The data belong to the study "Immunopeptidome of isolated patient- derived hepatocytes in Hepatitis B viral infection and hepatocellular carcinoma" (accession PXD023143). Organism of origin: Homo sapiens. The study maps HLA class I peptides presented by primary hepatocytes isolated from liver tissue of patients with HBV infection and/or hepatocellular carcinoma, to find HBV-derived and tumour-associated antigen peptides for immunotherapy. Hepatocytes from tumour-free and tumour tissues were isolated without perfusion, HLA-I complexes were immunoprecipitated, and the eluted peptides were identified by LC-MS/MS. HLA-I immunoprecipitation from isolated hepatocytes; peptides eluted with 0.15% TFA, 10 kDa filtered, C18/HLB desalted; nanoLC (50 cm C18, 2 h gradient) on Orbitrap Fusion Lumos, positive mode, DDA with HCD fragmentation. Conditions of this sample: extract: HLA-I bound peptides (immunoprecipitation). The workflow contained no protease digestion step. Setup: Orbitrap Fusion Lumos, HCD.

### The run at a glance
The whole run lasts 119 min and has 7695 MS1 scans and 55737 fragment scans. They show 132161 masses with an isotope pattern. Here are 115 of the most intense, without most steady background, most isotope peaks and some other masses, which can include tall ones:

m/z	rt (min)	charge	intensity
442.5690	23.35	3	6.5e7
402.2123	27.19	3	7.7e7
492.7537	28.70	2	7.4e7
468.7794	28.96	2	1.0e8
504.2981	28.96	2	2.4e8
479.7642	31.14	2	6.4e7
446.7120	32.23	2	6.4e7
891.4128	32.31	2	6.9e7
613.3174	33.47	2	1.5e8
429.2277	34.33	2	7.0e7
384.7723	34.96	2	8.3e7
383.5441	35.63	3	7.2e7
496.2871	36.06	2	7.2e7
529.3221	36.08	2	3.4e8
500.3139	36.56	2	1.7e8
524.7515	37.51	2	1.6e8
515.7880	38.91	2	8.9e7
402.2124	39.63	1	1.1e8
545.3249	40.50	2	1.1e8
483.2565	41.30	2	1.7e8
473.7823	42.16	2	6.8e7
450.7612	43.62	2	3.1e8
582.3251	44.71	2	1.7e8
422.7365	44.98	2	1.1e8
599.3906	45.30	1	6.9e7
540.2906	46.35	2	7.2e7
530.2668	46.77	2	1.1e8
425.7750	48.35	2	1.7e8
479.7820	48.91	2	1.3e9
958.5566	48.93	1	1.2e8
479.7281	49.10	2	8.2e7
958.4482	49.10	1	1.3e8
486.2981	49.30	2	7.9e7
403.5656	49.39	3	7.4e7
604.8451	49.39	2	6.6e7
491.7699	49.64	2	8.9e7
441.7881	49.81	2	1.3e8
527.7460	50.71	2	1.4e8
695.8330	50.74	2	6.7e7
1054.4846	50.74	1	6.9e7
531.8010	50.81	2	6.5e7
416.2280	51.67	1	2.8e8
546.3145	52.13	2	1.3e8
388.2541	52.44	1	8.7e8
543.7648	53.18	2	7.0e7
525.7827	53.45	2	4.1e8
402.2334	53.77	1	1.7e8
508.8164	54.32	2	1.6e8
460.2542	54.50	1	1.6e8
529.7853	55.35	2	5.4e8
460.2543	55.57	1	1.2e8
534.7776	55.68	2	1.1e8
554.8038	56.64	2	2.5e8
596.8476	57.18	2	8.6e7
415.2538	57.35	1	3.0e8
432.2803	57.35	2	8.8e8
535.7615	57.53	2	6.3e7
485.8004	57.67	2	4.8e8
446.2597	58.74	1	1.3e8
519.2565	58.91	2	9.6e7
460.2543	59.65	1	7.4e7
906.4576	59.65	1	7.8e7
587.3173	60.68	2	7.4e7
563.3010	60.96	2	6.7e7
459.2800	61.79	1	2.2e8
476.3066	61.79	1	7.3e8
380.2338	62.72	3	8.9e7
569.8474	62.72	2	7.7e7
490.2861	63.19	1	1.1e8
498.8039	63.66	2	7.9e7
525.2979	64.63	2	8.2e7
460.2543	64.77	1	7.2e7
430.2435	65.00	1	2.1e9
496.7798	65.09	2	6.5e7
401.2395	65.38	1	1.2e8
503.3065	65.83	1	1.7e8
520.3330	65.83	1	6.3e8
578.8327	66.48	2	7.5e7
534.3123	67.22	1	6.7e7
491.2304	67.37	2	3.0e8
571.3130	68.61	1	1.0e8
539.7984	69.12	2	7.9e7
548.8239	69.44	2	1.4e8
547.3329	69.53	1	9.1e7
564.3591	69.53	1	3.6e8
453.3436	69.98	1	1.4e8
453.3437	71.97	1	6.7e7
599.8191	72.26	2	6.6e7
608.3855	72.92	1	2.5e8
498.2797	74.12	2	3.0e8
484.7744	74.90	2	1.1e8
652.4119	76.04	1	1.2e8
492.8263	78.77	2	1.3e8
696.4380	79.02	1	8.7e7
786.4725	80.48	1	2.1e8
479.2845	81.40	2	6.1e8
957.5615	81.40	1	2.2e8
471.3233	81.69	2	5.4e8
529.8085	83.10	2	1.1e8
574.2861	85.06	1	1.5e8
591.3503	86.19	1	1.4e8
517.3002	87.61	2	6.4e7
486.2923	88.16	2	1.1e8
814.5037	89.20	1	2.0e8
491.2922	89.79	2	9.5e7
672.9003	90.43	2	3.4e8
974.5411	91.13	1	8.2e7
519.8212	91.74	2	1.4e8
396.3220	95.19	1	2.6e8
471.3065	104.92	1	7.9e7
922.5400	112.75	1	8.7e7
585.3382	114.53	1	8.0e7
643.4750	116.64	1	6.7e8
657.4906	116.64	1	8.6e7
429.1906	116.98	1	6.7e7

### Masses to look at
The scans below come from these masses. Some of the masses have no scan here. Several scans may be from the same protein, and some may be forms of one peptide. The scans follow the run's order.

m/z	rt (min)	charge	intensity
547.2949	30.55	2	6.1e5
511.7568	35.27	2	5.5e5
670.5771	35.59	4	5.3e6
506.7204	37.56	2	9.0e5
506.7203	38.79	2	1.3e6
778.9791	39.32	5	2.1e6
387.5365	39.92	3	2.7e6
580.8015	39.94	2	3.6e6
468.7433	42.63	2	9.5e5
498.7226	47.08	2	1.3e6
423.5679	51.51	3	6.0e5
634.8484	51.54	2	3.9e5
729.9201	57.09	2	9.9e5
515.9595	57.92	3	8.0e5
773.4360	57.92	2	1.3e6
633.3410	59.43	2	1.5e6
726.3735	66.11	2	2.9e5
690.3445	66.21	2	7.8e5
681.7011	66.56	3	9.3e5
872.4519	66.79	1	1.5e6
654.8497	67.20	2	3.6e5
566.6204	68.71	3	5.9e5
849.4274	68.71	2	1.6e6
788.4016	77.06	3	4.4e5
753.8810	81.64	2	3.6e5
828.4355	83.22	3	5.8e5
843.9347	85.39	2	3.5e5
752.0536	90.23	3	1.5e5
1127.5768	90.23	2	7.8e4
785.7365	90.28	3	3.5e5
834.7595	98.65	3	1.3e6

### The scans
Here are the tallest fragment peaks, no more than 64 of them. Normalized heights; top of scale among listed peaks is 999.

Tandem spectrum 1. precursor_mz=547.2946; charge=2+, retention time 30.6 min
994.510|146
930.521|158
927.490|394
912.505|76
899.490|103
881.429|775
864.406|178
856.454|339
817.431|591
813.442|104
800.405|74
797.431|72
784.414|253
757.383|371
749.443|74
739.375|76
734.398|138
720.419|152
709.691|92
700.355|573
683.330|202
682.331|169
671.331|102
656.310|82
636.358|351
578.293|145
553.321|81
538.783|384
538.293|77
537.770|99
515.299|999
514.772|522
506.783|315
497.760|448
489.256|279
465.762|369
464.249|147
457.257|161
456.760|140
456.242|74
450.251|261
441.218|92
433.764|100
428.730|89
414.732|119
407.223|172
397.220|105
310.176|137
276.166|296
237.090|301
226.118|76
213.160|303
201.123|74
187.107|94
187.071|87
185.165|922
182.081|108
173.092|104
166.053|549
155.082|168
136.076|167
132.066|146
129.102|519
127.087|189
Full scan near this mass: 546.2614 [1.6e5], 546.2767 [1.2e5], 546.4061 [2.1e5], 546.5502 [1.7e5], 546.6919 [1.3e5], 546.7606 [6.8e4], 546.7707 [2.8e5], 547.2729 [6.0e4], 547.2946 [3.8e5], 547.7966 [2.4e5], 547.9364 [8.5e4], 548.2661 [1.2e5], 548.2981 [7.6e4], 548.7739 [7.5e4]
Leading candidate: VIM[+15.9949]RPGNKY, high
From: Thioredoxin-interacting protein (TXNIP, Q9H3M7)
Explained peaks:
- 515.299: parent-CH4SO^2+
- 185.165: a(2)
- 881.429: y(7)
- 817.431: y(7)-CH4SO
- 497.760: y(8)^2+
- 538.783: parent-NH3^2+
- 465.762: y(8)-CH4SO^2+
- 213.160: b(2)
- 784.414: b(7)
- 864.406: y(7)-NH3
- 136.076: imm. Y
- 457.257: b(8)^2+ M+1
- 930.521: y(8)-CH4SO
- 720.419: b(7)-CH4SO
- 994.510: y(8)
- 578.293: y(5)
- 456.760: b(8)^2+
- 734.398: y(6)
- 310.176: y(2)
- 182.081: y(1)
- 397.220: internal PGNK
- 441.218: y(7)^2+
- 538.293: parent-H2O^2+
- 912.505: b(8)

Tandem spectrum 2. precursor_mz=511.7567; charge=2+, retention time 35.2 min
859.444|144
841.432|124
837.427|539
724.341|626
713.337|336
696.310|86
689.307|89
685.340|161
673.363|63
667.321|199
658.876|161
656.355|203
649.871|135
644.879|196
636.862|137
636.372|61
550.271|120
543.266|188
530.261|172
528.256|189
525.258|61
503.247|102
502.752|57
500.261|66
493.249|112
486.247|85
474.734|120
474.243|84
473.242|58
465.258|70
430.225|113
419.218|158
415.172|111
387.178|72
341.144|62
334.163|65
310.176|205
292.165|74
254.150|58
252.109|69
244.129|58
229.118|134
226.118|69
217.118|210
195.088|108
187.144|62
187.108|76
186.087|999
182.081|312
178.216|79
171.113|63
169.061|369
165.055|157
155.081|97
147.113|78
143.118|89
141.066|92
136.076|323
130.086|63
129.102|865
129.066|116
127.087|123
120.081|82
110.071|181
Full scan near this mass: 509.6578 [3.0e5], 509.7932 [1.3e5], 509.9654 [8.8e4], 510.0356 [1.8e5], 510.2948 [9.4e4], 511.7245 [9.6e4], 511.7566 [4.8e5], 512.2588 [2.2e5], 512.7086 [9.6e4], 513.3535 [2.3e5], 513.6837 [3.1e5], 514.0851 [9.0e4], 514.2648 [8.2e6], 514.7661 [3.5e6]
Leading candidate: GQIGHGYKY, high
From: Short/branched chain specific acyl-CoA dehydrogenase, mitochondrial (ACADSB, P45954)
Explained peaks:
- 186.087: b(2)
- 724.341: y(6)
- 837.427: y(7)
- 169.061: b(2)-NH3
- 713.337: b(7)
- 136.076: imm. Y
- 182.081: y(1)
- 310.176: y(2)
- 667.321: y(5)
- 110.071: imm. H
- 530.261: y(4)
- 685.340: a(7)
- 419.218: y(7)^2+
- 841.432: b(8)
- 474.734: y(8)-NH3^2+
- 550.271: b(6)
- 493.249: b(5)
- 415.172: internal GHGY
- 195.088: internal GH
- 503.247: parent-NH3^2+
- 143.118: internal IG-CO
- 696.310: b(7)-NH3
- 486.247: internal HGYK
- 292.165: y(2)-H2O
- 465.258: a(5)
- 252.109: internal GHG
- 334.163: y(5)^2+
- 171.113: internal IG
- 473.242: y(3)
- 502.752: parent-H2O^2+

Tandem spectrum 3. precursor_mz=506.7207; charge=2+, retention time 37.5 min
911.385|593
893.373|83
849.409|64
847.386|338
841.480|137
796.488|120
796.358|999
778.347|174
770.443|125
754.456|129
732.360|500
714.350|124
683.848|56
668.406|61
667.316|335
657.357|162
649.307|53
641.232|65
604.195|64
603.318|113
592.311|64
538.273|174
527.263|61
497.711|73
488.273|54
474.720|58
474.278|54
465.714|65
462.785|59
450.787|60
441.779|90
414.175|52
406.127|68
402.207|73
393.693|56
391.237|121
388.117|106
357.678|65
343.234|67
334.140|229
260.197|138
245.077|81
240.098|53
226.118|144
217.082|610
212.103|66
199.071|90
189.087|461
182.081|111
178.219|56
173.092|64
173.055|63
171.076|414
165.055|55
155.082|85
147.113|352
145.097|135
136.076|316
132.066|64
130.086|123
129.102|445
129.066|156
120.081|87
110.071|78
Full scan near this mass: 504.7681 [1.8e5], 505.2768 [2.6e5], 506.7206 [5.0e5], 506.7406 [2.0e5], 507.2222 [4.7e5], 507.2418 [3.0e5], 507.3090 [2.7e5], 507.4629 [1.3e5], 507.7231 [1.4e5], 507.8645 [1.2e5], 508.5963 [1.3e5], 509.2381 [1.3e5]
Leading candidate: TDEEM[+15.9949]MIK, fairly high
From: Short/branched chain specific acyl-CoA dehydrogenase, mitochondrial (ACADSB, P45954)
Explained peaks:
- 796.358: y(6)
- 217.082: b(2)
- 911.385: y(7)
- 732.360: y(6)-CH4SO
- 189.087: a(2)
- 129.102: y(1)-H2O
- 147.113: y(1)
- 847.386: y(7)-CH4SO
- 667.316: y(5)
- 778.347: y(6)-H2O
- 538.273: y(4)
- 260.197: y(2)
- 130.086: y(1)-NH3
- 391.237: y(3)
- 603.318: y(5)-CH4SO
- 388.117: internal EEM[+15.9949]-H2O
- 199.071: b(2)-H2O
- 893.373: y(7)-H2O
- 245.077: internal DE
- 497.711: parent-H2O^2+
- 406.127: internal EEM[+15.9949]
- 604.195: b(5)-H2O
- 474.720: parent-CH4SO^2+
- 474.278: y(4)-CH4SO
- 649.307: y(5)-H2O

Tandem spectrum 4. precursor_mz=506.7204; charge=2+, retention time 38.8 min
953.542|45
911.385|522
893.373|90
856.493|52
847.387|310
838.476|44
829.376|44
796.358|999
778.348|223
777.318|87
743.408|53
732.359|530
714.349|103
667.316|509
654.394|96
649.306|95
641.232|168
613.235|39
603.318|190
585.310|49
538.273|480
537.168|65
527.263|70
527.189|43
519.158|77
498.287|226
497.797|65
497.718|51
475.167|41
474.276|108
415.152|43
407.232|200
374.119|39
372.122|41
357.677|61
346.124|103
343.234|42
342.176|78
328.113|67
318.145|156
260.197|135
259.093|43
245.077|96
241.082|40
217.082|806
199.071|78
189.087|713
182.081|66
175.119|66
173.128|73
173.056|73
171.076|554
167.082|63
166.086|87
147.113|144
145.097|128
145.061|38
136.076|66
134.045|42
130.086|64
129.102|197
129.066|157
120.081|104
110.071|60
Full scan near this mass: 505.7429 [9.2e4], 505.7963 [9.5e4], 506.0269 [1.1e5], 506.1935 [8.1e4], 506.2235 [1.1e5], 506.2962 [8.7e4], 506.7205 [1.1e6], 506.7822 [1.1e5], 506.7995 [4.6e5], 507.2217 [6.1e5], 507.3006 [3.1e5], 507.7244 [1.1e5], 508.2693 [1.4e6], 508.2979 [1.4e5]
Same precursor as scan 3. A modification may sit on another residue here, which would move the fragments between the two sites. The peaks in common include that scan's b(2), y(1), y(2), y(4), y(5), y(6) and y(7).
Leading candidate: TDEEMM[+15.9949]IK, high
From: Short/branched chain specific acyl-CoA dehydrogenase, mitochondrial (ACADSB, P45954)
Explained peaks:
- 796.358: y(6)
- 217.082: b(2)
- 189.087: a(2)
- 732.359: y(6)-CH4SO
- 911.385: y(7)
- 667.316: y(5)
- 538.273: y(4)
- 847.387: y(7)-CH4SO
- 778.348: y(6)-H2O
- 407.232: y(3)
- 129.102: y(1)-H2O
- 603.318: y(5)-CH4SO
- 147.113: y(1)
- 260.197: y(2)
- 474.276: y(4)-CH4SO
- 346.124: b(3)
- 245.077: internal DE
- 649.306: y(5)-H2O
- 893.373: y(7)-H2O
- 199.071: b(2)-H2O
- 328.113: b(3)-H2O
- 537.168: internal EEMM[+15.9949]
- 130.086: y(1)-NH3
- 497.718: parent-H2O^2+
- 259.093: internal EE
- 343.234: y(3)-CH4SO
- 475.167: b(4)
- 241.082: internal EE-H2O
- 374.119: internal DEE

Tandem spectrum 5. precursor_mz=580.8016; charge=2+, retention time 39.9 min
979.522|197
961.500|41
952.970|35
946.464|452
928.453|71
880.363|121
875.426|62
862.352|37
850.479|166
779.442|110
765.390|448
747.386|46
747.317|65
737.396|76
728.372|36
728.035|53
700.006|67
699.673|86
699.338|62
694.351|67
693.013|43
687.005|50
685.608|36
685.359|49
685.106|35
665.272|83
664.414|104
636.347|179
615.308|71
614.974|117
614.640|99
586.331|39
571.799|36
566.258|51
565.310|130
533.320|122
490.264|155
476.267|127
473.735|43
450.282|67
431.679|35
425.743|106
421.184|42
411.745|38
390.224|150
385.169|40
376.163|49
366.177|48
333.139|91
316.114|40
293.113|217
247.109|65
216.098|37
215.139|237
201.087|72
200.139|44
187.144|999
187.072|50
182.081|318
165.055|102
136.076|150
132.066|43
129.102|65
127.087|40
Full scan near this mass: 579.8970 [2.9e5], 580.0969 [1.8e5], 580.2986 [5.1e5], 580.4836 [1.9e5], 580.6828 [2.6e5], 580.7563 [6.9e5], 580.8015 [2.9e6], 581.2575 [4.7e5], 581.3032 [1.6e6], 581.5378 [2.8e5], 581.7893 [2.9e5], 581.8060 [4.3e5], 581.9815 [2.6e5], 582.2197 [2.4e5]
Leading candidate: TIAKHIDAEY, high
From: Short/branched chain specific acyl-CoA dehydrogenase, mitochondrial (ACADSB, P45954)
Explained peaks:
- 187.144: a(2)
- 946.464: y(8)
- 182.081: y(1)
- 215.139: b(2)
- 293.113: y(2)-H2O
- 979.522: b(9)
- 850.479: b(8)
- 490.264: b(9)^2+
- 136.076: imm. Y
- 390.224: b(7)^2+
- 533.320: b(5)-H2O
- 779.442: b(7)
- 425.743: b(8)^2+
- 664.414: b(6)
- 201.087: internal AE
- 928.453: y(8)-H2O
- 450.282: internal IAKH
- 875.426: y(7)
- 187.072: internal DA
- 366.177: internal HID
- 200.139: internal AK
- 473.735: y(8)^2+
- 316.114: internal DAE
- 571.799: parent-H2O^2+

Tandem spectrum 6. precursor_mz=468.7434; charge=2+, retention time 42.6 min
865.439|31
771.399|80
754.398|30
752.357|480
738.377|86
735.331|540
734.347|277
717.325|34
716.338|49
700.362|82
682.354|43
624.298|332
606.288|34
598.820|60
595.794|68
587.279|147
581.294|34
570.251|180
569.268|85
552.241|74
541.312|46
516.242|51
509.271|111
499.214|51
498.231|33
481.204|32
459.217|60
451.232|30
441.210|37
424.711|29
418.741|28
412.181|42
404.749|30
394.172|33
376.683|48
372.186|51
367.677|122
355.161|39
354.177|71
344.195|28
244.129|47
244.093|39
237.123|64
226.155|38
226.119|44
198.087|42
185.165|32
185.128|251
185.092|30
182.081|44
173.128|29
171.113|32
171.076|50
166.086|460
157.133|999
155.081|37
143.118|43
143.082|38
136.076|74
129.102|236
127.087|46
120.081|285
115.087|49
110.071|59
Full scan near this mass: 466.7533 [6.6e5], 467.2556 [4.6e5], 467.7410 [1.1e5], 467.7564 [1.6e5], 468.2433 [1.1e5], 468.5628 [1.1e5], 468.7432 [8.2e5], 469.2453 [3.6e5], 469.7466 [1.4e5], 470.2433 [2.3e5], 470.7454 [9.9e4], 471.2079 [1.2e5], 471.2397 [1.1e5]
Leading candidate: ALQDKGSAF, high
From: UV radiation resistance-associated gene protein (UVRAG, Q9P2Y5)
Explained peaks:
- 157.133: a(2)
- 735.331: y(7)-NH3
- 752.357: y(7)
- 166.086: y(1)
- 624.298: y(6)
- 120.081: imm. F
- 734.347: y(7)-H2O
- 185.128: b(2)
- 367.677: y(7)-H2O^2+
- 509.271: y(5)
- 700.362: b(7)
- 771.399: b(8)
- 237.123: y(2)
- 372.186: internal QDK
- 376.683: y(7)^2+
- 244.129: internal DK
- 682.354: b(7)-H2O
- 244.093: internal QD
- 606.288: y(6)-H2O
- 865.439: y(8)
- 424.711: y(8)-NH3^2+
- 344.195: internal KGSA

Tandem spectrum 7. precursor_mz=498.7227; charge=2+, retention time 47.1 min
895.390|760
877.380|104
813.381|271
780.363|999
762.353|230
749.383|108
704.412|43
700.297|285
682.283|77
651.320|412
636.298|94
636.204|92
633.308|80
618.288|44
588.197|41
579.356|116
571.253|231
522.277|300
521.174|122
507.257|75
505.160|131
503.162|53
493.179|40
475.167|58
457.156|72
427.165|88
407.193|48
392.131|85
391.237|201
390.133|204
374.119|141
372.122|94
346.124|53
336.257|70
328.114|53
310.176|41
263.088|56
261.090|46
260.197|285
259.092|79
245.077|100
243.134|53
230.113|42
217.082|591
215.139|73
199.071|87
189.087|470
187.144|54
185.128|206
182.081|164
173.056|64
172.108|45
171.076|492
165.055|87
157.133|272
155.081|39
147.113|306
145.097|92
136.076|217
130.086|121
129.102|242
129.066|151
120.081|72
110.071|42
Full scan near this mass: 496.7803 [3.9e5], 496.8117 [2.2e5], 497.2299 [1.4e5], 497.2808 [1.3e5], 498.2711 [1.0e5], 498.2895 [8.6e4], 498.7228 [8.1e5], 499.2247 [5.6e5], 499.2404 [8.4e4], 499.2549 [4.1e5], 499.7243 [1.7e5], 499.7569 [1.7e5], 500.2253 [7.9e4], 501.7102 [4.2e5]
Against scan 4, this peptide measures about 16.00 Da lighter. Shared peaks include scan 4's b(2), b(3), b(4), y(1) and y(2). Shifted by that mass: scan 4's y(3) to 391.237, y(4) to 522.277, y(5) to 651.320, y(6) to 780.363, y(7) to 895.390.
Leading candidate: TDEEMMIK, high
From: Short/branched chain specific acyl-CoA dehydrogenase, mitochondrial (ACADSB, P45954)
Explained peaks:
- 780.363: y(6)
- 895.390: y(7)
- 217.082: b(2)
- 189.087: a(2)
- 651.320: y(5)
- 147.113: y(1)
- 522.277: y(4)
- 260.197: y(2)
- 129.102: y(1)-H2O
- 762.353: y(6)-H2O
- 390.133: internal EEM
- 391.237: y(3)
- 374.119: internal DEE
- 505.160: internal DEEM
- 521.174: internal EEMM
- 130.086: y(1)-NH3
- 877.380: y(7)-H2O
- 245.077: internal DE
- 372.122: internal EEM-H2O
- 199.071: b(2)-H2O
- 392.131: internal EMM
- 633.308: y(5)-H2O
- 259.092: internal EE
- 457.156: b(4)-H2O
- 475.167: b(4)
- 263.088: internal MM
- 328.114: b(3)-H2O
- 346.124: b(3)
- 261.090: internal EM
- 588.197: b(5)-H2O

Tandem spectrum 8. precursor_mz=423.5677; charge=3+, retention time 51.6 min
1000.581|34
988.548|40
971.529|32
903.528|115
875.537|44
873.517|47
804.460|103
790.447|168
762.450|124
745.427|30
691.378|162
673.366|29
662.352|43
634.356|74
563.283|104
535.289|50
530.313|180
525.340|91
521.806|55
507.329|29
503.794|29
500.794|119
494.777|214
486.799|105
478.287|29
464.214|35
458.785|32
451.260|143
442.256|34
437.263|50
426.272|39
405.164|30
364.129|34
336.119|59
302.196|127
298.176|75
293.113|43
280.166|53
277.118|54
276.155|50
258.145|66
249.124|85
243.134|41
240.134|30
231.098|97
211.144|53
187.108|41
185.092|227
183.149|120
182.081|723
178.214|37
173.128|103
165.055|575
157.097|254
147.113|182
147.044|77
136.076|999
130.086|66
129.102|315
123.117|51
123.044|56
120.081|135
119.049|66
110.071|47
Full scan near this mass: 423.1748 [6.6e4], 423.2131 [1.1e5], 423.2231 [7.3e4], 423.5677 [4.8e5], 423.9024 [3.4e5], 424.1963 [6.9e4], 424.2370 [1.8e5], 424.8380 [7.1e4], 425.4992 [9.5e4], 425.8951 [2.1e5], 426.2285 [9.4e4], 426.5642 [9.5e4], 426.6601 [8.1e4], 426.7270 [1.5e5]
Leading candidate: SPIKVKYGDVY, high
From: Sushi repeat-containing protein SRPX (SRPX, P78539)
Explained peaks:
- 136.076: imm. Y
- 182.081: y(1)
- 157.097: a(2)
- 185.092: b(2)
- 494.777: b(9)^2+
- 525.340: b(5)
- 298.176: b(3)
- 336.119: internal YGD
- 280.166: b(3)-H2O
- 437.263: b(8)^2+
- 873.517: b(8)
- 988.548: b(9)
- 426.272: b(4)
- 464.214: internal KYGD
- 971.529: y(8)
- 507.329: b(5)-H2O

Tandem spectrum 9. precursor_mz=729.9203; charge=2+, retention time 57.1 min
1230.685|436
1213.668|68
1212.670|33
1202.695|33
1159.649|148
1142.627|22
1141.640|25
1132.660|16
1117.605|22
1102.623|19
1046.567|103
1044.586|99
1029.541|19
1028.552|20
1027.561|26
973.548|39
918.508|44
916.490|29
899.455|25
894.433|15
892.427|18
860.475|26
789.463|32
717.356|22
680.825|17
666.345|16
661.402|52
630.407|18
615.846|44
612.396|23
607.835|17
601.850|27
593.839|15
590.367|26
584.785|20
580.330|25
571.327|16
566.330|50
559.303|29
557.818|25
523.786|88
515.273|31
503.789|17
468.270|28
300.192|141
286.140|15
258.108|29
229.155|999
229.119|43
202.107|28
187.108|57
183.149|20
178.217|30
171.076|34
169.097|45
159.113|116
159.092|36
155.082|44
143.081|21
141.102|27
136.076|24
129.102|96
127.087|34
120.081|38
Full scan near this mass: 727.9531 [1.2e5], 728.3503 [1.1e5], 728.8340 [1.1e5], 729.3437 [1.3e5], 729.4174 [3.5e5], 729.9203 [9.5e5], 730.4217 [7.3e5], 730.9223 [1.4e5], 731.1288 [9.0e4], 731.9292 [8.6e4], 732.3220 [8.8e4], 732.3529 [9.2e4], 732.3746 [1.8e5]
Leading candidate: SVKKFAQEQIAPL, high
From: Short/branched chain specific acyl-CoA dehydrogenase, mitochondrial (ACADSB, P45954)
Explained peaks:
- 229.155: y(2)
- 1230.685: b(11)
- 1159.649: b(10)
- 300.192: y(3)
- 159.113: a(2)
- 1046.567: b(9)
- 523.786: b(9)^2+
- 1213.668: b(11)-NH3
- 187.108: b(2)
- 661.402: b(6)
- 169.097: b(2)-H2O
- 918.508: b(8)
- 615.846: b(11)^2+
- 120.081: imm. F
- 1202.695: a(11)
- 1212.670: b(11)-H2O
- 789.463: b(7)
- 515.273: b(9)-NH3^2+
- 258.108: internal QE
- 590.367: b(5)
- 580.330: b(10)^2+
- 1141.640: b(10)-H2O
- 1142.627: b(10)-NH3
- 1028.552: b(9)-H2O
- 1029.541: b(9)-NH3
- 571.327: b(10)-H2O^2+

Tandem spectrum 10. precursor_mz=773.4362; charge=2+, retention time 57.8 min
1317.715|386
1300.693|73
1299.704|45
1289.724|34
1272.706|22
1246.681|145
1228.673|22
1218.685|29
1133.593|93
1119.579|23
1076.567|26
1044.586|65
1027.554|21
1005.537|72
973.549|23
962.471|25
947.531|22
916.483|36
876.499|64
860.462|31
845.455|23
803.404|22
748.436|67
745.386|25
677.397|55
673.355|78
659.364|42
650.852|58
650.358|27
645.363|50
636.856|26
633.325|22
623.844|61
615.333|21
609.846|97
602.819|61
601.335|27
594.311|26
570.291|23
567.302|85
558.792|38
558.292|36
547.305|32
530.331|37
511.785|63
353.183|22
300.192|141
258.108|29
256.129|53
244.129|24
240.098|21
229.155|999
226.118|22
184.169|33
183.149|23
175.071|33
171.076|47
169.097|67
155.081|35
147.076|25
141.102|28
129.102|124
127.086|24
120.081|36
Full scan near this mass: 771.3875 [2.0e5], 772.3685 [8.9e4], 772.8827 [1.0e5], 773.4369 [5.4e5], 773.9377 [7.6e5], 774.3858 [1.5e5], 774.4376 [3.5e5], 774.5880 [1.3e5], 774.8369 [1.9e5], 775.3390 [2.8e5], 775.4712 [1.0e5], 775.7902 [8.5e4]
Relative to scan 9, this peptide measures about 87.03 Da heavier. Shared peaks include scan 9's y(2) and y(3). Moved by the same mass: scan 9's b(5) to 677.397 (b(6) here), b(6) to 748.436 (b(7) here), b(7) to 876.499 (b(8) here), b(8) to 1005.537 (b(9) here), b(9) to 1133.593 (b(10) here).
Leading candidate: SSVKKFAQEQIAPL, high
From: Short/branched chain specific acyl-CoA dehydrogenase, mitochondrial (ACADSB, P45954)
Explained peaks:
- 229.155: y(2)
- 1317.715: b(12)
- 1246.681: b(11)
- 300.192: y(3)
- 1133.593: b(10)
- 567.302: b(10)^2+
- 1300.693: b(12)-NH3
- 1005.537: b(9)
- 748.436: b(7)
- 169.097: internal AP
- 876.499: b(8)
- 623.844: b(11)^2+
- 650.852: b(12)-NH3^2+
- 677.397: b(6)
- 256.129: b(3)-H2O
- 1299.704: b(12)-H2O
- 659.364: b(12)^2+
- 558.792: b(10)-NH3^2+
- 530.331: b(5)
- 558.292: b(10)-H2O^2+
- 120.081: imm. F
- 1289.724: a(12)
- 175.071: b(2)
- 258.108: internal QE
- 1218.685: a(11)
- 141.102: internal AP-CO
- 650.358: b(12)-H2O^2+
- 147.076: a(2)
- 1228.673: b(11)-H2O
- 615.333: b(11)-NH3^2+
- 240.098: internal QE-H2O

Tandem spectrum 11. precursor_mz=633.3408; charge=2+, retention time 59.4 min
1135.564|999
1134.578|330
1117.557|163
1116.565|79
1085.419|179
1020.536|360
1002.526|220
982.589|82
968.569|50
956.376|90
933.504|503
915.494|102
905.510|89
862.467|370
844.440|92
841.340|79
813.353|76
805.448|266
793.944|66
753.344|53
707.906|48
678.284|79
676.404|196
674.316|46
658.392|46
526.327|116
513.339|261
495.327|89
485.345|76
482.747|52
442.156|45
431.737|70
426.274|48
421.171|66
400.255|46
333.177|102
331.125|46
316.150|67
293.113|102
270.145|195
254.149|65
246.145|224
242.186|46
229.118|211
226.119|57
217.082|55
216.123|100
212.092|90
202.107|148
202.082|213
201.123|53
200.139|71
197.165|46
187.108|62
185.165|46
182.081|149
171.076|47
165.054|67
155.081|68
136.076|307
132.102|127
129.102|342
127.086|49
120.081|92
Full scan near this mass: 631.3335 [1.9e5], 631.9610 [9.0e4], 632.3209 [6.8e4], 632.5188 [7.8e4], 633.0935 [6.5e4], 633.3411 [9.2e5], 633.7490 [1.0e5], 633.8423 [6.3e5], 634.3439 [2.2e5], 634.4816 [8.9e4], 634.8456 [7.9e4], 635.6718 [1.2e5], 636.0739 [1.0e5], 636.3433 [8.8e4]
Leading candidate: KIGTIYEGASNI, high
From: Short/branched chain specific acyl-CoA dehydrogenase, mitochondrial (ACADSB, P45954)
Explained peaks:
- 933.504: b(9)
- 862.467: b(8)
- 1020.536: b(10)
- 1134.578: b(11)
- 136.076: imm. Y
- 805.448: b(7)
- 513.339: b(5)
- 246.145: y(2)
- 1002.526: b(10)-H2O
- 202.082: internal SN
- 229.118: y(2)-NH3
- 676.404: b(6)
- 1117.557: b(11)-NH3
- 132.102: y(1)
- 293.113: internal YE
- 333.177: y(3)
- 915.494: b(9)-H2O
- 905.510: a(9)
- 495.327: b(5)-H2O
- 1116.565: b(11)-H2O
- 485.345: a(5)
- 431.737: b(8)^2+
- 316.150: y(3)-NH3
- 421.171: internal YEGA
- 753.344: y(7)
- 242.186: b(2)
- 400.255: b(4)
- 658.392: b(6)-H2O

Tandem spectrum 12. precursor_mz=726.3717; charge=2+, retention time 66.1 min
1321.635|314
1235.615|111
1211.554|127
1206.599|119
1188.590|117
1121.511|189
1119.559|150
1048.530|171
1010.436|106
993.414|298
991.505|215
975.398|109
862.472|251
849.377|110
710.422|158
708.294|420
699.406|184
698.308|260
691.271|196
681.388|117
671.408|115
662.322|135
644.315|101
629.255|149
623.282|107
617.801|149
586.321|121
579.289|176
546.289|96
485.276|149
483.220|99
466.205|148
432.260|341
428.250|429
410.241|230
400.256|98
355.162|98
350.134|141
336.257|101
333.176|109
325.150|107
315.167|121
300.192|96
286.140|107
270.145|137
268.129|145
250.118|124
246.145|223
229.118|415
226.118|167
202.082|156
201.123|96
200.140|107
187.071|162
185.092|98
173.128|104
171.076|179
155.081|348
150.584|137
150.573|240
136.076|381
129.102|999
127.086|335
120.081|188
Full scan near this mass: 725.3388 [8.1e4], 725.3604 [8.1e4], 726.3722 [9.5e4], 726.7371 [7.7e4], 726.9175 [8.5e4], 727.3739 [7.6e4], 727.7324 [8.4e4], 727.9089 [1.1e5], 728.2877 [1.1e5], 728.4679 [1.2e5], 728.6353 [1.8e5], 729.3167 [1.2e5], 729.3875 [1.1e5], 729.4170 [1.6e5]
Compared with scan 11, this peptide measures about 186.06 Da heavier. The peaks in common include scan 11's y(2) and y(3). Shifted by that mass: that scan's b(2) to 428.250 (b(4) here), b(4) to 586.321 (b(6) here), b(5) to 699.406 (b(7) here), b(6) to 862.472 (b(8) here), b(7) to 991.505 (b(9) here).
Leading candidate: DAKIGTIYEGASNI, high
From: Short/branched chain specific acyl-CoA dehydrogenase, mitochondrial (ACADSB, P45954)
Explained peaks:
- 428.250: b(4)
- 229.118: y(2)-NH3
- 136.076: imm. Y
- 862.472: b(8)
- 410.241: b(4)-H2O
- 246.145: y(2)
- 991.505: b(9)
- 699.406: b(7)
- 1048.530: b(10)
- 187.071: b(2)
- 1119.559: b(11)
- 485.276: b(5)
- 350.134: internal YEG
- 315.167: b(3)
- 586.321: b(6)
- 1206.599: b(12)
- 681.388: b(7)-H2O
- 1188.590: b(12)-H2O
- 671.408: a(7)
- 333.176: y(3)
- 400.256: a(4)

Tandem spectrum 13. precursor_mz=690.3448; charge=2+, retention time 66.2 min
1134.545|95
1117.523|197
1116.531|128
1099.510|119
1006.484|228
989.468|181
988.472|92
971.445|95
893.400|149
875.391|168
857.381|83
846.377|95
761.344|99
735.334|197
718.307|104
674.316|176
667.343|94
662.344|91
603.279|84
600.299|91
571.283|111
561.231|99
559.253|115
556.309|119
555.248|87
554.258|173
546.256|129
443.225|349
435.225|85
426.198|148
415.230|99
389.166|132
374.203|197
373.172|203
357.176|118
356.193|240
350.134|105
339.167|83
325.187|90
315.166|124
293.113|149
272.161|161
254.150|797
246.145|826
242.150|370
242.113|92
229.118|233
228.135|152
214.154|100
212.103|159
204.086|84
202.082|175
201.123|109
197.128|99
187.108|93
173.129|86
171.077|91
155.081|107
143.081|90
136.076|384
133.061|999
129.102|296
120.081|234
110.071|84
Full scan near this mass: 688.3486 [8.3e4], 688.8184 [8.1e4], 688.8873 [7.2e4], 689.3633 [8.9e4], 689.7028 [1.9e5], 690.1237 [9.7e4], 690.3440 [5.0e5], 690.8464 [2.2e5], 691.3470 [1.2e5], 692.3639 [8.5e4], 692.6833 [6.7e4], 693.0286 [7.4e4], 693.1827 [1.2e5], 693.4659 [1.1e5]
Leading candidate: GTIYEGASNIQLN, high
From: Short/branched chain specific acyl-CoA dehydrogenase, mitochondrial (ACADSB, P45954)
Explained peaks:
- 133.061: y(1)
- 246.145: y(2)
- 254.150: b(3)-H2O
- 136.076: imm. Y
- 242.150: internal IQ
- 443.225: internal SNIQ
- 356.193: y(3)-H2O
- 229.118: y(2)-NH3
- 1006.484: b(10)
- 374.203: y(3)
- 1117.523: b(11)-NH3
- 674.316: b(7)-H2O
- 202.082: internal SN
- 875.391: b(9)-H2O
- 272.161: b(3)
- 228.135: y(2)-H2O
- 893.400: b(9)
- 293.113: internal YE
- 546.256: b(5)-H2O
- 1116.531: b(11)-H2O
- 315.166: internal SNI
- 357.176: y(3)-NH3
- 350.134: internal YEG
- 214.154: internal IQ-CO
- 761.344: b(8)-H2O
- 1134.545: b(11)
- 988.472: b(10)-H2O
- 435.225: b(4)
- 603.279: b(6)-H2O

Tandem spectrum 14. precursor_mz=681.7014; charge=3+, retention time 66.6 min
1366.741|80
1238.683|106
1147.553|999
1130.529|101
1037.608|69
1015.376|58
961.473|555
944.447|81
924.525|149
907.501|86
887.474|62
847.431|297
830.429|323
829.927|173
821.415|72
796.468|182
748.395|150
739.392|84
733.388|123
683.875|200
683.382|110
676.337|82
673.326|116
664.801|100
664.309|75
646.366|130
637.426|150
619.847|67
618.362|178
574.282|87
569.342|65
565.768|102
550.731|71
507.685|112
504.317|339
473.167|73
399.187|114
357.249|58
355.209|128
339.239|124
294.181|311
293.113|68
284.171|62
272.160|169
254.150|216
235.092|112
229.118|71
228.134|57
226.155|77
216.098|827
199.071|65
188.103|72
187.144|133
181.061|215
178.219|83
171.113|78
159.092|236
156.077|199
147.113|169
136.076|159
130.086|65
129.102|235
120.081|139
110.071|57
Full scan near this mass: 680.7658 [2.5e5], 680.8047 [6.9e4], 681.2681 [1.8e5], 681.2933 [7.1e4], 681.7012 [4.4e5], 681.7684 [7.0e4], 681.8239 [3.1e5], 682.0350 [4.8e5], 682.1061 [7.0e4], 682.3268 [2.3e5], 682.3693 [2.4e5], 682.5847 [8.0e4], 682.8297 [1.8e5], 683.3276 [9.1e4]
Leading candidate: IGTIYEGASNIQLNTIAKH, high
From: Short/branched chain specific acyl-CoA dehydrogenase, mitochondrial (ACADSB, P45954)
Explained peaks:
- 216.098: internal GAS
- 830.429: y(15)^2+ M+1
- 254.150: b(3)-H2O
- 683.875: y(13)^2+
- 156.077: y(1)
- 796.468: y(7)
- 829.927: y(15)^2+
- 272.160: b(3)
- 136.076: imm. Y
- 748.395: y(14)^2+
- 924.525: y(8)
- 355.209: y(3)
- 683.382: y(6)
- 1238.683: y(11)
- 907.501: y(8)-NH3
- 739.392: y(14)-H2O^2+
- 1366.741: y(13)
- 171.113: b(2)
- 821.415: y(15)-NH3^2+
- 1037.608: y(9)
- 619.847: y(11)^2+
- 569.342: y(5)
- 284.171: y(2)
- 110.071: imm. H

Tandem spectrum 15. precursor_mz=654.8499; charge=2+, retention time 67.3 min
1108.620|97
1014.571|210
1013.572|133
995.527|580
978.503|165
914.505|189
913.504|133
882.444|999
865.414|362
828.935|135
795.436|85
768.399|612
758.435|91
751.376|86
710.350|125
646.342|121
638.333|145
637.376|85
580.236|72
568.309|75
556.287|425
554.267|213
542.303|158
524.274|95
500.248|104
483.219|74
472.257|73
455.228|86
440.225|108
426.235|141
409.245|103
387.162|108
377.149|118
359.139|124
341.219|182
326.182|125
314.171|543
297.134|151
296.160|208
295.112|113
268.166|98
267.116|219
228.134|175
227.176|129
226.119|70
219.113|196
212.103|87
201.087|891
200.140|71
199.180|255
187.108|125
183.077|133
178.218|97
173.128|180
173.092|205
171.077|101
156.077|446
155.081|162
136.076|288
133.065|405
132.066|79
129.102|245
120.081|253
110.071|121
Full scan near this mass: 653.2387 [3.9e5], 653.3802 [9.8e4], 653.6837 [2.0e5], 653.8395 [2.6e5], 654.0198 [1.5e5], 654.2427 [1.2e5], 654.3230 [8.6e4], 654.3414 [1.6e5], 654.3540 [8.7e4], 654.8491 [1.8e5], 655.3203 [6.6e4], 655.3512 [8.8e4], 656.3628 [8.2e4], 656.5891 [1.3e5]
Leading candidate: EALLNITNNGIH, high
From: Short/branched chain specific acyl-CoA dehydrogenase, mitochondrial (ACADSB, P45954)
Explained peaks:
- 882.444: y(8)
- 201.087: b(2)
- 768.399: y(7)
- 995.527: y(9)
- 314.171: b(3)
- 156.077: y(1)
- 865.414: y(8)-NH3
- 199.180: internal LL-CO
- 554.267: y(5)
- 296.160: b(3)-H2O
- 173.092: a(2)
- 341.219: internal LLN
- 228.134: internal LN
- 978.503: y(9)-NH3
- 183.077: b(2)-H2O
- 227.176: internal LL
- 326.182: y(3)
- 110.071: imm. H
- 646.342: parent-NH3^2+
- 387.162: internal TNNG
- 440.225: y(4)
- 409.245: b(4)-H2O
- 1108.620: y(10)
- 524.274: b(5)-NH3
- 751.376: y(7)-NH3
- 200.140: internal LN-CO

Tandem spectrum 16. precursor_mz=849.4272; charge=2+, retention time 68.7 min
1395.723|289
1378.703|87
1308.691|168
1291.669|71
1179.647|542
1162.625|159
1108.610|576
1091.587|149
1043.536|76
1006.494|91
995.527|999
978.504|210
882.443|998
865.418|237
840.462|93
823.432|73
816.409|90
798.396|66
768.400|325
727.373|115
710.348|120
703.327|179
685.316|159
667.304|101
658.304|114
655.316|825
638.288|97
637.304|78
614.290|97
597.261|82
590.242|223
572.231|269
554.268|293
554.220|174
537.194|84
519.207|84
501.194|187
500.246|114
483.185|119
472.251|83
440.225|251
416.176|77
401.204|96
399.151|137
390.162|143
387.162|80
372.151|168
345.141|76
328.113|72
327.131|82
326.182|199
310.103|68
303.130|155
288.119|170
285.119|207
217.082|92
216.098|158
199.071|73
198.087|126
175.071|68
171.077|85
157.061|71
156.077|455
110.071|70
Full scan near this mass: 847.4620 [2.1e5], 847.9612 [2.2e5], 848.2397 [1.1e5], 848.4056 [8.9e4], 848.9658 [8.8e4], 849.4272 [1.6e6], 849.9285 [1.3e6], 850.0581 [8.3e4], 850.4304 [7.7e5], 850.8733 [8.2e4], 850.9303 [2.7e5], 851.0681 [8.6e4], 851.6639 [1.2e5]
Compared with scan 15, the neutral mass is about 389.15 Da heavier. Recurring here: scan 15's y(1), y(3), y(4), y(5), y(7), y(8), y(9) and y(10). Moved by the same mass: that scan's b(2) to 590.242 (b(6) here), b(3) to 703.327 (b(7) here).
Leading candidate: SSQSEALLNITNNGIH, high
From: Short/branched chain specific acyl-CoA dehydrogenase, mitochondrial (ACADSB, P45954)
Explained peaks:
- 995.527: y(9)
- 882.443: y(8)
- 655.316: y(6)
- 1108.610: y(10)
- 1179.647: y(11)
- 156.077: y(1)
- 768.400: y(7)
- 554.268: y(5)
- 1395.723: y(13)
- 572.231: b(6)-H2O
- 440.225: y(4)
- 865.418: y(8)-NH3
- 590.242: b(6)
- 978.504: y(9)-NH3
- 285.119: b(3)-H2O
- 326.182: y(3)
- 501.194: b(5)-H2O
- 703.327: b(7)
- 288.119: internal SEA
- 372.151: b(4)-H2O
- 1308.691: y(12)
- 685.316: b(7)-H2O
- 1162.625: y(11)-NH3
- 216.098: internal SQ
- 303.130: b(3)
- 1091.587: y(10)-NH3
- 390.162: b(4)
- 198.087: internal SQ-H2O
- 638.288: y(6)-NH3
- 401.204: internal SEAL
- 217.082: internal SE
- 816.409: b(8)
- 1378.703: y(13)-NH3
- 519.207: b(5)
- 327.131: internal QSE-H2O
- 387.162: internal TNNG
- 637.304: y(6)-H2O
- 416.176: internal QSEA
- 345.141: internal QSE
- 1043.536: b(10)
- 199.071: internal SE-H2O
- 1291.669: y(12)-NH3
- 157.061: b(2)-H2O
- 110.071: imm. H
- 175.071: b(2)
- 798.396: b(8)-H2O

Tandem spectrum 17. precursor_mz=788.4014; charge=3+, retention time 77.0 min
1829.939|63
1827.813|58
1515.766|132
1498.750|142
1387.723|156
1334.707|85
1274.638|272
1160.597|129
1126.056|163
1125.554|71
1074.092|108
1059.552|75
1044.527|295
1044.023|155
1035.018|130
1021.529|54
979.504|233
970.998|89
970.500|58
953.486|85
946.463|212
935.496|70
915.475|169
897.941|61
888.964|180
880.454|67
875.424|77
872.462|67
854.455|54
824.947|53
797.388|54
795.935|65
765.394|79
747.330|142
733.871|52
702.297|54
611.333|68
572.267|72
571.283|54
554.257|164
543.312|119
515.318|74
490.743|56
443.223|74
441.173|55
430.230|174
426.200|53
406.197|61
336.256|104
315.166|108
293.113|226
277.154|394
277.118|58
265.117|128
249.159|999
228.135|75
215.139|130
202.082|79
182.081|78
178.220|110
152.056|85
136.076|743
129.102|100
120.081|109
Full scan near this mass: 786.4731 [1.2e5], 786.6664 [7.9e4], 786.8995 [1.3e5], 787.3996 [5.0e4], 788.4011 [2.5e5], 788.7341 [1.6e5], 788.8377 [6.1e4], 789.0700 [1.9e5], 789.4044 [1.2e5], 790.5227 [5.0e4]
Compared with scan 5, the neutral mass is about 1202.59 Da heavier. Shared peaks include scan 5's y(1), y(7) and y(8).
Leading candidate: IYEGASNIQLNTIAKHIDAEY, high
From: Short/branched chain specific acyl-CoA dehydrogenase, mitochondrial (ACADSB, P45954)
Explained peaks:
- 249.159: a(2)
- 136.076: imm. Y
- 277.154: b(2)
- 1044.527: y(19)^2+ M+1
- 1274.638: y(11)
- 979.504: y(18)^2+
- 293.113: y(2)-H2O
- 946.463: y(8)
- 915.475: y(16)^2+
- 1126.056: y(20)^2+ M+1
- 1387.723: y(12)
- 1044.023: y(19)^2+
- 747.330: y(6)
- 1498.750: y(13)-NH3
- 1515.766: y(13)
- 215.139: internal TI
- 1035.018: y(19)-H2O^2+
- 1160.597: y(10)
- 315.166: internal SNI
- 970.998: y(18)-NH3^2+
- 202.082: internal SN
- 182.081: y(1)
- 875.424: y(7)
- 228.135: internal NI
- 1059.552: y(9)
- 443.223: internal SNIQ
- 1125.554: y(20)^2+
- 1829.939: y(16)
- 406.197: b(3)
- 970.500: y(18)-H2O^2+

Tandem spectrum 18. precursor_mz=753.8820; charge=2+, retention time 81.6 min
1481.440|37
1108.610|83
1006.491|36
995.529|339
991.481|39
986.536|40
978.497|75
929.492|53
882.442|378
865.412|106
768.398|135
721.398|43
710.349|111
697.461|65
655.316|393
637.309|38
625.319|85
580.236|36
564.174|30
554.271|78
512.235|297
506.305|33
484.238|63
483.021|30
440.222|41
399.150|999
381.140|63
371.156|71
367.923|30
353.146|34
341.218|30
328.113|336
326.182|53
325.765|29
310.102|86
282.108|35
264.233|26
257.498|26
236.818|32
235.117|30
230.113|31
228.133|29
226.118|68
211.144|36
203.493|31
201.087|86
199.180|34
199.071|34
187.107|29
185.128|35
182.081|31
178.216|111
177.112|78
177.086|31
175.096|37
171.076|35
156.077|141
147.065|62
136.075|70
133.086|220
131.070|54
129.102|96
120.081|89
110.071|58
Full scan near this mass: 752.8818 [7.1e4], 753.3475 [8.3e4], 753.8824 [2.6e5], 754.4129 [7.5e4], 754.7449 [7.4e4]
Relative to scan 16, the neutral mass is about 191.09 Da lighter. Shared peaks include scan 16's y(3), y(4), y(5), y(6), y(7), y(8), y(9) and y(10). Shifted by that mass: scan 16's b(4) to 199.071 (b(2) here), b(5) to 328.113 (b(3) here), b(6) to 399.150 (b(4) here), b(7) to 512.235 (b(5) here), b(8) to 625.319 (b(6) here).
Leading candidate: [-17.0265]-QSEALLNITNNGIH, high
From: Short/branched chain specific acyl-CoA dehydrogenase, mitochondrial (ACADSB, P45954)
Explained peaks:
- 399.150: b(4)
- 655.316: y(6)
- 882.442: y(8)
- 995.529: y(9)
- 328.113: b(3)
- 512.235: b(5)
- 156.077: y(1)
- 768.398: y(7)
- 865.412: y(8)-NH3
- 310.102: b(3)-H2O
- 201.087: internal EA
- 625.319: b(6)
- 1108.610: y(10)
- 554.271: y(5)
- 978.497: y(9)-NH3
- 371.156: a(4)
- 484.238: a(5)
- 381.140: b(4)-H2O
- 110.071: imm. H
- 326.182: y(3)
- 440.222: y(4)
- 637.309: y(6)-H2O
- 171.076: a(2)
- 185.128: internal AL
- 199.071: b(2)
- 341.218: internal LLN
- 228.133: internal LN

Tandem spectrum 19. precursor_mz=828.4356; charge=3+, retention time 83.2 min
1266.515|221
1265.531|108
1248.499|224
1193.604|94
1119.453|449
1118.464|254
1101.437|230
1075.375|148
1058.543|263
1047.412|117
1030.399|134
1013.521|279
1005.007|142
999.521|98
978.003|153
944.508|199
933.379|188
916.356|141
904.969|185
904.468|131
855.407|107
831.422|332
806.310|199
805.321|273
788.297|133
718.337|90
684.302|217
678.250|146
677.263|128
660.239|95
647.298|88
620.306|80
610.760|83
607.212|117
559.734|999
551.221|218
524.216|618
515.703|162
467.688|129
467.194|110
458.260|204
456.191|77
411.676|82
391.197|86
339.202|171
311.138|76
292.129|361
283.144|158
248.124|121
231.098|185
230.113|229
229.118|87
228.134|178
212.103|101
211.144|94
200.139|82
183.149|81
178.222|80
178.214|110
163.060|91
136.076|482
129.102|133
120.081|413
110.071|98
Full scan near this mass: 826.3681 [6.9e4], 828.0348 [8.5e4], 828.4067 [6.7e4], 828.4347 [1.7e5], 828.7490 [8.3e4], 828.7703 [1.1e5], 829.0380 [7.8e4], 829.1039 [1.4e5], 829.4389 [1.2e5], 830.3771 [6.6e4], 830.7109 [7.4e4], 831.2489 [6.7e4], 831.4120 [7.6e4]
Leading candidate: KSSQSEALLNITNNGIHFAPLQT, fairly high
From: Short/branched chain specific acyl-CoA dehydrogenase, mitochondrial (ACADSB, P45954)
Explained peaks:
- 120.081: imm. F
- 831.422: b(8)
- 1013.521: b(19)^2+
- 1058.543: b(10)
- 230.113: y(2)-H2O
- 458.260: y(4)
- 944.508: b(9)
- 231.098: y(2)-NH3
- 904.969: b(17)^2+ M+1
- 339.202: internal PLQ
- 978.003: b(18)^2+
- 1005.007: b(19)-NH3^2+
- 904.468: b(17)^2+
- 248.124: y(2)
- 110.071: imm. H
- 1193.604: y(11)-H2O
- 718.337: b(7)
- 647.298: b(6)

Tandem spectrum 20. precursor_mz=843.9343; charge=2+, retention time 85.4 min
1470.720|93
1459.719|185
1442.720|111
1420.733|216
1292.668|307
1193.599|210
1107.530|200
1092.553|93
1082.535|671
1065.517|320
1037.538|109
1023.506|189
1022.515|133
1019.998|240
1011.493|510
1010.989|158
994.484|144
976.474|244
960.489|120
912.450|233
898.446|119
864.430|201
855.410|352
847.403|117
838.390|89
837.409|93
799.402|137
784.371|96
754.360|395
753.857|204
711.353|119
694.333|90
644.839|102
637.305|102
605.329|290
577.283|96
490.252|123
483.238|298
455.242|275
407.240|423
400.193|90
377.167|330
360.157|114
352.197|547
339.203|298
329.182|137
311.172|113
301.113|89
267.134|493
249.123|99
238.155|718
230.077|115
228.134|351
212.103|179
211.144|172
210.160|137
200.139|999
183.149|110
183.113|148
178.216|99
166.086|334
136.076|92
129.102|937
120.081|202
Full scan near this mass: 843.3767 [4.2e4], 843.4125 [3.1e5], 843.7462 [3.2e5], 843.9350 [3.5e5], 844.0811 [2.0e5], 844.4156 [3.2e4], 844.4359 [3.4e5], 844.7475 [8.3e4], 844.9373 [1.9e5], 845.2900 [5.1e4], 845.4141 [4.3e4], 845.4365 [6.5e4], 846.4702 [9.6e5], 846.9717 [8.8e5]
Leading candidate: NITNNGIHFAPLQTF, high
From: Short/branched chain specific acyl-CoA dehydrogenase, mitochondrial (ACADSB, P45954)
Explained peaks:
- 200.139: a(2)
- 1082.535: b(10)
- 1011.493: b(9)
- 267.134: y(2)
- 228.134: b(2)
- 166.086: y(1)
- 1065.517: b(10)-NH3
- 1292.668: b(12)
- 339.203: internal PLQ
- 605.329: y(5)
- 455.242: internal GIHF
- 1420.733: b(13)
- 120.081: imm. F
- 864.430: b(8)
- 1459.719: y(13)
- 329.182: b(3)
- 960.489: y(8)
- 847.403: b(8)-NH3
- 311.172: b(3)-H2O
- 249.123: y(2)-H2O

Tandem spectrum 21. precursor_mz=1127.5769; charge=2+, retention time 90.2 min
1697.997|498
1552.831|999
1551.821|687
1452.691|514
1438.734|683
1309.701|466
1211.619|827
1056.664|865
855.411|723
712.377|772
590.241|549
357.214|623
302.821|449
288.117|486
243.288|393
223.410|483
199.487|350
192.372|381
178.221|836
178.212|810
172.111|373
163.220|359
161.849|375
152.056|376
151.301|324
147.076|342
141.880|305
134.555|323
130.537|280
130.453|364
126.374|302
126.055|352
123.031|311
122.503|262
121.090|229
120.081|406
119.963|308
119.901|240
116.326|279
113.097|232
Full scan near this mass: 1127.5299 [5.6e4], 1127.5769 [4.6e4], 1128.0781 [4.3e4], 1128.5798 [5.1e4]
Compared with scan 16, this peptide measures about 556.30 Da heavier. The peaks in common include that scan's b(6). Shifted by that mass: scan 16's y(1) to 712.377 (y(6) here), y(6) to 1211.619 (y(11) here), y(8) to 1438.734 (y(13) here), y(9) to 1551.821 (y(14) here).
Leading candidate: SSQSEALLNITNNGIHFAPLQ, fairly high
From: Short/branched chain specific acyl-CoA dehydrogenase, mitochondrial (ACADSB, P45954)
Explained peaks:
- 1552.831: y(14) M+1
- 1211.619: y(11)
- 712.377: y(6)
- 1551.821: y(14)
- 1438.734: y(13)
- 357.214: y(3)
- 590.241: b(6)
- 288.117: internal SEA
- 120.081: imm. F
- 147.076: y(1)

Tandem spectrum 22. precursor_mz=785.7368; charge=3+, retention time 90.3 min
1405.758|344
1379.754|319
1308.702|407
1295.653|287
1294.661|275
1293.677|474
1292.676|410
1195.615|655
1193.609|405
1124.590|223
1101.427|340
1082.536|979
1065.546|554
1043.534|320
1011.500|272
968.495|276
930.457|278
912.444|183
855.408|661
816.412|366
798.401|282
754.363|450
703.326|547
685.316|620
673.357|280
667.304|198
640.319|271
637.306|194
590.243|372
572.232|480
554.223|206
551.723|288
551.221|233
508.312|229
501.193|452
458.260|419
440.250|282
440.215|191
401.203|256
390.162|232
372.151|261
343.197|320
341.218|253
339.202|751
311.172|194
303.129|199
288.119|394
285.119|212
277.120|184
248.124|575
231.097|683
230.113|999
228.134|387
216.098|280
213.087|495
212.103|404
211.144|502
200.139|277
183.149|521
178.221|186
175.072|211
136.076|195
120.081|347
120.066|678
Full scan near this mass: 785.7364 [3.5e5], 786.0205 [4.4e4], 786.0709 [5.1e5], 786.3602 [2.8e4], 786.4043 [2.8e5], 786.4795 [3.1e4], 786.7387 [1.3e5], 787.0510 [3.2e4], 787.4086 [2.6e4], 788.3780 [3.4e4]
Relative to scan 21, this peptide measures about 101.05 Da heavier. Recurring here: scan 21's b(6). Moved by the same mass: scan 21's y(1) to 248.124 (y(2) here), y(3) to 458.260 (y(4) here).
Leading candidate: SSQSEALLNITNNGIHFAPLQT, high
From: Short/branched chain specific acyl-CoA dehydrogenase, mitochondrial (ACADSB, P45954)
Explained peaks:
- 230.113: y(2)-H2O
- 339.202: internal PLQ
- 231.097: y(2)-NH3
- 120.066: y(1)
- 685.316: b(7)-H2O
- 248.124: y(2)
- 703.326: b(7)
- 183.149: internal PL-CO
- 211.144: internal PL
- 572.232: b(6)-H2O
- 501.193: b(5)-H2O
- 458.260: y(4)
- 1193.609: y(11)-H2O
- 288.119: internal SEA
- 228.134: internal LN
- 590.243: b(6)
- 816.412: b(8)
- 120.081: imm. F
- 343.197: y(3)-H2O
- 1043.534: b(10)
- 798.401: b(8)-H2O
- 440.250: y(4)-H2O
- 216.098: internal SQ
- 930.457: b(9)
- 200.139: internal LN-CO
- 1294.661: y(12)-H2O
- 372.151: b(4)-H2O
- 401.203: internal SEAL
- 341.218: internal LLN
- 390.162: b(4)
- 285.119: b(3)-H2O
- 175.072: b(2)
- 303.129: b(3)
- 912.444: b(9)-H2O

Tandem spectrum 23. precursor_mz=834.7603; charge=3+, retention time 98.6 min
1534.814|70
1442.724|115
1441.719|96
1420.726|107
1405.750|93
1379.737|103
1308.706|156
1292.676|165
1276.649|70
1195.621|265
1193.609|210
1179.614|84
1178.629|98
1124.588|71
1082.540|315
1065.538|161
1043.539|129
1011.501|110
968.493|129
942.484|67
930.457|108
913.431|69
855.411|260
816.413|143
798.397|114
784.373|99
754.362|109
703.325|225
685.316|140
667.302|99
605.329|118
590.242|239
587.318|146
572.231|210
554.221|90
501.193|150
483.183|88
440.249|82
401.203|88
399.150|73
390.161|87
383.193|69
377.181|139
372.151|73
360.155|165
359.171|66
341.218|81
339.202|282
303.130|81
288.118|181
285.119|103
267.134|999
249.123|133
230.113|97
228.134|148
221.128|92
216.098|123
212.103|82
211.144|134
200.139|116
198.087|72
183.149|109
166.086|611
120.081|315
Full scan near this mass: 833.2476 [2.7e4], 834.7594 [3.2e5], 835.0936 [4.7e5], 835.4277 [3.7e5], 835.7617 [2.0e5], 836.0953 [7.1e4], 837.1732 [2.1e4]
Relative to scan 22, the neutral mass is about 147.07 Da heavier. The peaks in common include that scan's b(3), b(4), b(6), b(7), b(8), b(9) and b(10). Moved by the same mass: that scan's y(1) to 267.134 (y(2) here), y(4) to 605.329 (y(5) here).
Leading candidate: SSQSEALLNITNNGIHFAPLQTF, fairly high
From: Short/branched chain specific acyl-CoA dehydrogenase, mitochondrial (ACADSB, P45954)
Explained peaks:
- 267.134: y(2)
- 166.086: y(1)
- 120.081: imm. F
- 339.202: internal PLQ
- 590.242: b(6)
- 703.325: b(7)
- 572.231: b(6)-H2O
- 288.118: internal SEA
- 501.193: b(5)-H2O
- 228.134: internal LN
- 587.318: y(5)-H2O
- 816.413: b(8)
- 685.316: b(7)-H2O
- 377.181: y(3)-H2O
- 211.144: internal PL
- 249.123: y(2)-H2O
- 1043.539: b(10)
- 216.098: internal SQ
- 605.329: y(5)
- 200.139: internal LN-CO
- 1442.724: y(13)-H2O M+1
- 798.397: b(8)-H2O
- 183.149: internal PL-CO
- 930.457: b(9)
- 285.119: b(3)-H2O
- 230.113: internal QT
- 1441.719: y(13)-H2O
- 401.203: internal SEAL
- 390.161: b(4)
- 440.249: internal PLQT
- 212.103: internal QT-H2O
- 341.218: internal LLN
- 303.130: b(3)
- 372.151: b(4)-H2O
- 198.087: internal SQ-H2O
- 913.431: b(9)-NH3
- 942.484: y(8)-H2O

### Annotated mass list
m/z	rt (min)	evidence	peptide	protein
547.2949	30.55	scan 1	VIM[+15.9949]RPGNKY	TXNIP
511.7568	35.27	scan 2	GQIGHGYKY	ACADSB
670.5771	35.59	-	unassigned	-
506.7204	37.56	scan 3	TDEEM[+15.9949]MIK	ACADSB
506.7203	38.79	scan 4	TDEEMM[+15.9949]IK	ACADSB
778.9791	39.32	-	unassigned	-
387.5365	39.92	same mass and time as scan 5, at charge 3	TIAKHIDAEY	ACADSB
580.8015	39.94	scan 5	TIAKHIDAEY	ACADSB
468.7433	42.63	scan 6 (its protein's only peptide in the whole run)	ALQDKGSAF	UVRAG (rests on one peptide)
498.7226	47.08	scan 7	TDEEMMIK	ACADSB
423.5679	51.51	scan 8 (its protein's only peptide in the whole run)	SPIKVKYGDVY	SRPX (rests on one peptide)
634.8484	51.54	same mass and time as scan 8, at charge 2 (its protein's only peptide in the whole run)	SPIKVKYGDVY	SRPX (rests on one peptide)
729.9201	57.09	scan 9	SVKKFAQEQIAPL	ACADSB
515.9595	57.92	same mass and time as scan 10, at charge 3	SSVKKFAQEQIAPL	ACADSB
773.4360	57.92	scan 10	SSVKKFAQEQIAPL	ACADSB
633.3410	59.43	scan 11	KIGTIYEGASNI	ACADSB
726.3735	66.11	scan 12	DAKIGTIYEGASNI	ACADSB
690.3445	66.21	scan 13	GTIYEGASNIQLN	ACADSB
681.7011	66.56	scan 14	IGTIYEGASNIQLNTIAKH	ACADSB
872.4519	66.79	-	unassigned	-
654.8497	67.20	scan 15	EALLNITNNGIH	ACADSB
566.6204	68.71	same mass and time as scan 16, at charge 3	SSQSEALLNITNNGIH	ACADSB
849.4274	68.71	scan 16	SSQSEALLNITNNGIH	ACADSB
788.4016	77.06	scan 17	IYEGASNIQLNTIAKHIDAEY	ACADSB
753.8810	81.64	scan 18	[-17.0265]-QSEALLNITNNGIH	ACADSB
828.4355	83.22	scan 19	KSSQSEALLNITNNGIHFAPLQT	ACADSB
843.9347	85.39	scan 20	NITNNGIHFAPLQTF	ACADSB
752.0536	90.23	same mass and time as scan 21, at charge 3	SSQSEALLNITNNGIHFAPLQ	ACADSB
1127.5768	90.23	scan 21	SSQSEALLNITNNGIHFAPLQ	ACADSB
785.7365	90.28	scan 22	SSQSEALLNITNNGIHFAPLQT	ACADSB
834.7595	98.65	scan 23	SSQSEALLNITNNGIHFAPLQTF	ACADSB

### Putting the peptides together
- Scans 2, 3, 4, 5, 7, 9, 10, 11, 12, 13, 14, 15, 16, 17, 18, 19, 20, 21, 22 and 23: 18 peptides of Short/branched chain specific acyl-CoA dehydrogenase, mitochondrial (ACADSB, P45954). These scans cover residues 34-79, 277-285 and 406-432 of its 432 residues.